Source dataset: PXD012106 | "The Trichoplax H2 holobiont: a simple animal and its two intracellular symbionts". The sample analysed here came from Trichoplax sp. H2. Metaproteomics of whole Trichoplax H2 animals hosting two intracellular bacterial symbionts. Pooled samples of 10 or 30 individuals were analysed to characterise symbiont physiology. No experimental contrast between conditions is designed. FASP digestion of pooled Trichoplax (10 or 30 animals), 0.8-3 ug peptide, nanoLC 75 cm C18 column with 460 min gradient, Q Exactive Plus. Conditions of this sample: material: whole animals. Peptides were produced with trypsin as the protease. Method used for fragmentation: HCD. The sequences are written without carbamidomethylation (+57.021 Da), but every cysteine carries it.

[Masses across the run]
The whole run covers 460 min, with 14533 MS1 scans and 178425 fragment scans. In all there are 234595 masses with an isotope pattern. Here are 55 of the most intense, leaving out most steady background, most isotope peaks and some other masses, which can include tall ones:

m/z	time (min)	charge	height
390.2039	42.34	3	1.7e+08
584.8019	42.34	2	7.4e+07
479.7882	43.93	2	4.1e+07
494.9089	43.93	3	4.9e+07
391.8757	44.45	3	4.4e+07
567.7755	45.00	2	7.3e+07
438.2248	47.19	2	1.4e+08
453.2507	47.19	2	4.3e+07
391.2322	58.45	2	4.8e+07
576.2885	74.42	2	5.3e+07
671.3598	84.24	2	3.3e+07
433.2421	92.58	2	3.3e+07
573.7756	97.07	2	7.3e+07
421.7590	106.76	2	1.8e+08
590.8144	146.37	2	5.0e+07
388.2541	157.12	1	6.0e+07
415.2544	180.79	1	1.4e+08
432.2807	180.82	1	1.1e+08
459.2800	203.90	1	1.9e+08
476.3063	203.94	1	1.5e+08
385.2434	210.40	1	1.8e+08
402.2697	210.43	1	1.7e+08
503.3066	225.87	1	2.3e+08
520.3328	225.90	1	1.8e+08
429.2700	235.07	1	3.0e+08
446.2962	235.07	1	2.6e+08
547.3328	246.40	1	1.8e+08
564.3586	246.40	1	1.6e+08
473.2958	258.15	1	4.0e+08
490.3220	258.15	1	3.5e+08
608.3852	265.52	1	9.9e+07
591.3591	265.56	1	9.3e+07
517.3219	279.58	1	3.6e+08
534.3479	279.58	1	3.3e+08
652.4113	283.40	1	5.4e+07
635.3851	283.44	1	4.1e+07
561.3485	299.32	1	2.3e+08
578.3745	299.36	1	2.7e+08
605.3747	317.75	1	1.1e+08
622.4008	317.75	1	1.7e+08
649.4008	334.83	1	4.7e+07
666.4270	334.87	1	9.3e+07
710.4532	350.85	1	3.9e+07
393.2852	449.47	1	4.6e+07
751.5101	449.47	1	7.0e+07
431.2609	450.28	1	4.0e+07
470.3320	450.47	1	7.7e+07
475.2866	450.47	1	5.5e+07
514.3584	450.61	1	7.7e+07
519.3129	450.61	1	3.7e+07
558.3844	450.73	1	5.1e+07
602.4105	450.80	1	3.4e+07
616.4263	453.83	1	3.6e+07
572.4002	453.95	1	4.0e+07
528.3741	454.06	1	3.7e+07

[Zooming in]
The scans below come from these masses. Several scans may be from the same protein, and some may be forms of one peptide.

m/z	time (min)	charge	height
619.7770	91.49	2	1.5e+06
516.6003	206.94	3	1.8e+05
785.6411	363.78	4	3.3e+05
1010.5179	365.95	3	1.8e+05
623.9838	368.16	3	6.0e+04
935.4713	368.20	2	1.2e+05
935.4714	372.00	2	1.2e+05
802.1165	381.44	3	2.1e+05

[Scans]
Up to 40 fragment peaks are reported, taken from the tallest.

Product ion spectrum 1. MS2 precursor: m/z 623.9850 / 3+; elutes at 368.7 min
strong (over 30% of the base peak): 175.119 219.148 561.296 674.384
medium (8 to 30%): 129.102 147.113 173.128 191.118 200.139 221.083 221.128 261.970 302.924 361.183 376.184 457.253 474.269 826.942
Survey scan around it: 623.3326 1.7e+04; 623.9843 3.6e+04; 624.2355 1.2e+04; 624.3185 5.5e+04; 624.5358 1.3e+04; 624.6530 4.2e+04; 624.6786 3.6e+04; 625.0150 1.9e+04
Matched peaks:
ion	m/z
y1 +R	175.12
y3 +AD	361.18
y4 +I	474.27
y5 +S	561.30
y6 +L	674.38
b3 +FVE	376.18
a2	219.15
Putative peptide: FVEFFGPGVSELSIADR
Match confidence: strong
Protein: Cytoplasmic aconitate hydratase (TRIADDRAFT_63287, B3RTH5, Trichoplax adhaerens)

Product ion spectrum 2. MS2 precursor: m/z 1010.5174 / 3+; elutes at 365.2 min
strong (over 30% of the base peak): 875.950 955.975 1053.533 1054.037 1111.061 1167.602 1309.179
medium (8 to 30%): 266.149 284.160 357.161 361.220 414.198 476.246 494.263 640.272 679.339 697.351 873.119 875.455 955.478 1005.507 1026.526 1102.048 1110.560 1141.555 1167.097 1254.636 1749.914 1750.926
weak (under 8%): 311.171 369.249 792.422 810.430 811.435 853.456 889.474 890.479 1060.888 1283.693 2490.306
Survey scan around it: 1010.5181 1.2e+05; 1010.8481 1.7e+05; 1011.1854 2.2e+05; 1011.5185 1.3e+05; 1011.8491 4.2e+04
Matched peaks:
ion	m/z
y3 +VSR	361.22
y4 +D	476.25
y8	889.47
y9 +H	1026.53
y10 +D	1141.56
y11 +I	1254.64
y16	1749.91
y16^2	875.46
y17^2 +C	955.48
y19^2 +PV	1053.53
y20^2 +N	1110.56
y21^2 +I	1167.10
b5	414.20
b8 +PSV	697.35
b9 +I	810.43
y20-NH3^2	1102.05
b8-H2O	679.34
b9-H2O	792.42
int PSV-H2O	266.15
int PSV	284.16
int NPV	311.17
int PVC	357.16
int PVCPAD	640.27
y8+i	890.48
y17^2+i	955.98
y19^2+i	1054.04
y20^2+i	1111.06
y21^2+i	1167.60
y16+i	1750.93
Putative peptide: ALGGDPSVINPVCPADLVIDHSVQVDVSR
Match confidence: strong
Protein: Cytoplasmic aconitate hydratase (TRIADDRAFT_63287, B3RTH5, Trichoplax adhaerens)

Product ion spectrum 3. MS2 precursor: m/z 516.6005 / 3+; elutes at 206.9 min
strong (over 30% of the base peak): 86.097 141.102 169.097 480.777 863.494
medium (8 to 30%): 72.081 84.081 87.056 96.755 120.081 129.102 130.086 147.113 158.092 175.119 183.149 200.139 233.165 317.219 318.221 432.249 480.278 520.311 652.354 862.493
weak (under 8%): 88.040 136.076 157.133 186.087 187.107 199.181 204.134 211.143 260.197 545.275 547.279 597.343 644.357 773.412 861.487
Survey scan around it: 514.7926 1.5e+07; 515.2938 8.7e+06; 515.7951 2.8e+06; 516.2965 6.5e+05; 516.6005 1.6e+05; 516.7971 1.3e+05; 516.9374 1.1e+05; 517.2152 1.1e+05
Matched peaks:
ion	m/z
y1 +K	147.11
y2 +I	260.20
y4 +PY	520.31
b2 +NA	186.09
y1-H2O	129.10
y1-NH3	130.09
a1	87.06
a2	158.09
V immonium	72.08
K-NH3 immonium	84.08
L/I immonium	86.10
Y immonium	136.08
Putative peptide: NAVECGLNVAPYIK
Match confidence: strong
Protein: Cytoplasmic aconitate hydratase (TRIADDRAFT_63287, B3RTH5, Trichoplax adhaerens)

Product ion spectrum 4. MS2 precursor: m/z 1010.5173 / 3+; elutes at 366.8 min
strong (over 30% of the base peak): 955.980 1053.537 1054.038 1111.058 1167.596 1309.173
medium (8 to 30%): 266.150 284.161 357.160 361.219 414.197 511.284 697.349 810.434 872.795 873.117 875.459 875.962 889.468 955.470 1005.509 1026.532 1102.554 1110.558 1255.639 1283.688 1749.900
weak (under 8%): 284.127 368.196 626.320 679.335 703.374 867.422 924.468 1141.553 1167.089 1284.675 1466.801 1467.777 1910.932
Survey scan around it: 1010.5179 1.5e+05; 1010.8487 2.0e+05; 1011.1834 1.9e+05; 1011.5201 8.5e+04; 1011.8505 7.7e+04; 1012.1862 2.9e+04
The same precursor as scan 2, but 2 min later. Recurring here: that scan's y9, y10, y16, y16^2, y17^2, y19^2, y20^2 and y21^2.
Matched peaks:
ion	m/z
y3 +VSR	361.22
y6 +QVD	703.37
y8 +SV	889.47
y9 +H	1026.53
y10 +D	1141.55
y13 +LVI	1466.80
y16 +PAD	1749.90
y16^2	875.46
y17^2 +C	955.47
y19^2 +PV	1053.54
y20^2 +N	1110.56
y21^2 +I	1167.09
b5	414.20
b8 +PSV	697.35
b9 +I	810.43
b10 +N	924.47
b8-H2O	679.34
int PSV-H2O	266.15
int PSV	284.16
int PVC	357.16
int PSVIN	511.28
y16^2+i	875.96
y19^2+i	1054.04
Putative peptide: ALGGDPSVINPVCPADLVIDHSVQVDVSR
Match confidence: strong
Protein: Cytoplasmic aconitate hydratase (TRIADDRAFT_63287, B3RTH5, Trichoplax adhaerens)

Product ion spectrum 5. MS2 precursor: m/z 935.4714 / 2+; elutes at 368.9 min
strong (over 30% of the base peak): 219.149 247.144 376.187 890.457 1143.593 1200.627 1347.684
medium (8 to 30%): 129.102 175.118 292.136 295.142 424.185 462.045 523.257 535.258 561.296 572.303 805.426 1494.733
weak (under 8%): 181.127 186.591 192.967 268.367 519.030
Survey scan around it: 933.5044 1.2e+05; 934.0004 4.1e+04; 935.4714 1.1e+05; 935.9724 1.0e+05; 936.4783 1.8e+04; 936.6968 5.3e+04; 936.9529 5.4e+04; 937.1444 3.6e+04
Same neutral mass as scan 1, at another charge and at about the same time. Shared peaks include scan 1's b3, y1 and y5.
Matched peaks:
ion	m/z
y1 +R	175.12
y5	561.30
y8 +SEL	890.46
y11 +PGV	1143.59
y11^2	572.30
y12 +G	1200.63
y13 +F	1347.68
y14 +F	1494.73
b2 +FV	247.14
b3 +E	376.19
b4 +F	523.26
a2	219.15
int FF	295.14
int EFF	424.19
Putative peptide: FVEFFGPGVSELSIADR
Match confidence: very strong
Protein: Cytoplasmic aconitate hydratase (TRIADDRAFT_63287, B3RTH5, Trichoplax adhaerens)

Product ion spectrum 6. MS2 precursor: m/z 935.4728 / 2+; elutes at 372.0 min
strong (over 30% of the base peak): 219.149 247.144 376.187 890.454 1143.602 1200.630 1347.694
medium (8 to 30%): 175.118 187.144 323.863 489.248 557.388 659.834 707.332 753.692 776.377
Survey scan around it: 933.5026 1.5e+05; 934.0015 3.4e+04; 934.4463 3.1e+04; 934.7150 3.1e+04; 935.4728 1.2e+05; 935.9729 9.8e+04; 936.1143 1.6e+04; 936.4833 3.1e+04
Same precursor as scan 5, but 3 min later. Shared peaks include that scan's b2, b3, y1, y8, y11, y12 and y13.
Matched peaks:
ion	m/z
y1 +R	175.12
y8	890.45
y11 +PGV	1143.60
y12 +G	1200.63
y13 +F	1347.69
b2 +FV	247.14
b3 +E	376.19
a2	219.15
Putative peptide: FVEFFGPGVSELSIADR
Match confidence: strong
Protein: Cytoplasmic aconitate hydratase (TRIADDRAFT_63287, B3RTH5, Trichoplax adhaerens)

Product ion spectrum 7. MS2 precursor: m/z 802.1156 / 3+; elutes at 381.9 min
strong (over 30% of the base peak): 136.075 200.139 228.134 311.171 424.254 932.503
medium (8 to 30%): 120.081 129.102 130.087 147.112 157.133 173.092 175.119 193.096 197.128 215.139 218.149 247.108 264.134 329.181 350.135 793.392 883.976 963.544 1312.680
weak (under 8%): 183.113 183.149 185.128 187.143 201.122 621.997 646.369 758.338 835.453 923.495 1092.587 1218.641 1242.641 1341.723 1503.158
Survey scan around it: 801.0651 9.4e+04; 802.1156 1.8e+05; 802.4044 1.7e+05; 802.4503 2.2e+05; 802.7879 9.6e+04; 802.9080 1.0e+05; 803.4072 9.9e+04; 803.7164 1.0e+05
Matched peaks:
ion	m/z
y1 +R	175.12
y11	1341.72
y15^2	835.45
y16^2 +P	883.98
y17^2 +P	932.50
b2 +NL	228.13
b3 +T	329.18
y17-H2O^2	923.50
b3-H2O	311.17
b4-H2O	424.25
a2	200.14
int LA-CO	157.13
int LA	185.13
int LT-CO	187.14
int VP	197.13
int LT	215.14
Y immonium	136.08
Putative peptide: NLTIVPPGTGIVHQVNLEYLAR
Match confidence: strong
Protein: Cytoplasmic aconitate hydratase (TRIADDRAFT_63287, B3RTH5, Trichoplax adhaerens)

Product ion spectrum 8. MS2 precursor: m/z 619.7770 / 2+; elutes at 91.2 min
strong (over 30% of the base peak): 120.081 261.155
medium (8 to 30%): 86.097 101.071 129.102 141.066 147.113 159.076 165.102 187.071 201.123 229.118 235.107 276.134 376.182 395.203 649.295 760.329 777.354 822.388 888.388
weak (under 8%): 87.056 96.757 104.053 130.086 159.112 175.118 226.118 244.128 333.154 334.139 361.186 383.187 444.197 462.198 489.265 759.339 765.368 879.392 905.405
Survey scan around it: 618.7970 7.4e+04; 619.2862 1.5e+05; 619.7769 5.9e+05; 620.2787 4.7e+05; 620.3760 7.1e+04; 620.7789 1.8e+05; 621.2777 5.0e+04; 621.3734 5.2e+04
Matched peaks:
ion	m/z
y1 +K	147.11
y2 +N	261.16
y3 +D	376.18
y4 +L	489.27
y5 +C	649.30
y6 +Q	777.35
y7 +Q	905.41
b2 +AD	187.07
b3 +F	334.14
b4 +Q	462.20
y1-H2O	129.10
y1-NH3	130.09
y2-NH3	244.13
y6-H2O	759.34
y6-NH3	760.33
y7-NH3	888.39
a2	159.08
int LD-CO	201.12
int LD	229.12
int FQ	276.13
L/I immonium	86.10
N immonium	87.06
Q immonium	101.07
F immonium	120.08
Putative peptide: ADFQQCLDNK
Match confidence: very strong
Protein: Cytoplasmic aconitate hydratase (TRIADDRAFT_63287, B3RTH5, Trichoplax adhaerens)

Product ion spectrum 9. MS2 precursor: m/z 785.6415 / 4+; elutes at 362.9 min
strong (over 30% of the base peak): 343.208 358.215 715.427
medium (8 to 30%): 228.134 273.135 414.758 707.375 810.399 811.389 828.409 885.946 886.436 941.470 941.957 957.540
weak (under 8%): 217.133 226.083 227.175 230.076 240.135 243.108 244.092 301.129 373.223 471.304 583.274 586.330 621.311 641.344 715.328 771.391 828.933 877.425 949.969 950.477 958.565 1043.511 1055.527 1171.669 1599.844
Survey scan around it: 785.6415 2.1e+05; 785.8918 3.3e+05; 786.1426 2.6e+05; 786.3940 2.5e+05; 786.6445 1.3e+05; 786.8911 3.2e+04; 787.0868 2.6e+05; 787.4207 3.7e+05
Matched peaks:
ion	m/z
y3 +PAR	343.21
y4 +K	471.30
y6 +PF	715.43
y6^2	358.22
y7^2 +I	414.76
y8 +E	957.54
y10 +DV	1171.67
y10^2	586.33
y12^2 +NQ	707.38
y15^2 +DNQ	885.95
y16^2 +Q	949.97
y19^3 +LNW	771.39
b6	715.33
b7 +I	828.41
b9 +LN	1055.53
b10^2 +W	621.31
y11-H2O^2	641.34
y15-NH3^2	877.43
y16-NH3^2	941.47
b2-H2O	240.14
b5-H2O	583.27
b7-H2O	810.40
b7-NH3	811.39
int EN-H2O	226.08
int IL	227.18
int NI	228.13
int DN	230.08
int NQ	243.11
int EN	244.09
int NW-CO	273.14
int NW	301.13
int PFK	373.22
y16^2+i	950.48
Putative peptide: EKDVENILNWQDNQNQDVEIPFKPAR
Match confidence: strong
Protein: Cytoplasmic aconitate hydratase (TRIADDRAFT_63287, B3RTH5, Trichoplax adhaerens)

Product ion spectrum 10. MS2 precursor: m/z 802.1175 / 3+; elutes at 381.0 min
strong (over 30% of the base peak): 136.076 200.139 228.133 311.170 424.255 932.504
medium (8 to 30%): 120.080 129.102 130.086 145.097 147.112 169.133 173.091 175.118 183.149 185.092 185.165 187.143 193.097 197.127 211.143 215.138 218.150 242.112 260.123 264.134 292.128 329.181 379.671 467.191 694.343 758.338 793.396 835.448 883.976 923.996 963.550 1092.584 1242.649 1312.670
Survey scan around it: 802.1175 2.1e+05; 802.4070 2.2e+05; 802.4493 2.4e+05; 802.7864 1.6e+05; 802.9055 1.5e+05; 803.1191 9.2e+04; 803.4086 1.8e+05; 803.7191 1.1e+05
Same precursor as scan 7. Recurring here: scan 7's b2, b3, y1, y15^2, y16^2 and y17^2.
Matched peaks:
ion	m/z
y1 +R	175.12
y10	1242.65
y15^2	835.45
y16^2 +P	883.98
y17^2 +P	932.50
b2 +NL	228.13
b3 +T	329.18
y17-NH3^2	924.00
b3-H2O	311.17
b4-H2O	424.26
a2	200.14
int VP-CO	169.13
int LT-CO	187.14
int VP	197.13
int LT	215.14
Y immonium	136.08
Putative peptide: NLTIVPPGTGIVHQVNLEYLAR
Match confidence: strong
Protein: Cytoplasmic aconitate hydratase (TRIADDRAFT_63287, B3RTH5, Trichoplax adhaerens)

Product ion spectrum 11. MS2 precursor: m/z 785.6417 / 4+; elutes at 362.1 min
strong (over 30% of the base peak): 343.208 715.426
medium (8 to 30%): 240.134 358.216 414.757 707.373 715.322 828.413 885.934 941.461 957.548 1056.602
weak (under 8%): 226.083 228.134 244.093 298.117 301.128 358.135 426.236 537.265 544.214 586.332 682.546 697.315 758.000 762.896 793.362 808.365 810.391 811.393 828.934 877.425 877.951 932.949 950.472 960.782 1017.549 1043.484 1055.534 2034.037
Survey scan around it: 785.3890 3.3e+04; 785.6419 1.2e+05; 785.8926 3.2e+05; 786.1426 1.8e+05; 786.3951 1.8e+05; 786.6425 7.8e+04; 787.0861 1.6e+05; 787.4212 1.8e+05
The same precursor as scan 9. The peaks in common include that scan's y3, y6, y6^2, y7^2, y8, y10^2, y12^2 and y15^2.
Matched peaks:
ion	m/z
y3 +PAR	343.21
y6 +PFK	715.43
y6^2	358.22
y7^2 +I	414.76
y8 +E	957.55
y9 +V	1056.60
y10^2 +D	586.33
y12^2 +NQ	707.37
y15^2 +DNQ	885.93
b6	715.32
b7 +I	828.41
b9 +LN	1055.53
y13-NH3^2	762.90
y15-NH3^2	877.43
y16-NH3^2	941.46
b2-H2O	240.13
b6-H2O	697.32
b7-H2O	810.39
b7-NH3	811.39
int EN-H2O	226.08
int NI	228.13
int EN	244.09
int NW	301.13
int QDN	358.14
int NWQD	544.21
Putative peptide: EKDVENILNWQDNQNQDVEIPFKPAR
Match confidence: strong
Protein: Cytoplasmic aconitate hydratase (TRIADDRAFT_63287, B3RTH5, Trichoplax adhaerens)

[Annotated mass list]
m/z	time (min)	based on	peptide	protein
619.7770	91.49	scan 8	ADFQQCLDNK	Cytoplasmic aconitate hydratase (B3RTH5)
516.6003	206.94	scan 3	NAVECGLNVAPYIK	Cytoplasmic aconitate hydratase (B3RTH5)
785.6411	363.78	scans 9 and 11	EKDVENILNWQDNQNQDVEIPFKPAR	Cytoplasmic aconitate hydratase (B3RTH5)
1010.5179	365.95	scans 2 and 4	ALGGDPSVINPVCPADLVIDHSVQVDVSR	Cytoplasmic aconitate hydratase (B3RTH5)
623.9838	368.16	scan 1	FVEFFGPGVSELSIADR	Cytoplasmic aconitate hydratase (B3RTH5)
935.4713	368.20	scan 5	FVEFFGPGVSELSIADR	Cytoplasmic aconitate hydratase (B3RTH5)
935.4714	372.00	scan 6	FVEFFGPGVSELSIADR	Cytoplasmic aconitate hydratase (B3RTH5)
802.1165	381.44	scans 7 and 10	NLTIVPPGTGIVHQVNLEYLAR	Cytoplasmic aconitate hydratase (B3RTH5)

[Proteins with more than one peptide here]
- Scans 1, 2, 3, 4, 5, 6, 7, 8, 9, 10 and 11: 6 peptides of Cytoplasmic aconitate hydratase (TRIADDRAFT_63287, B3RTH5, Trichoplax adhaerens). These scans cover residues 57-82, 106-134, 166-187, 277-293, 387-396 and 455-468 of its 891 residues.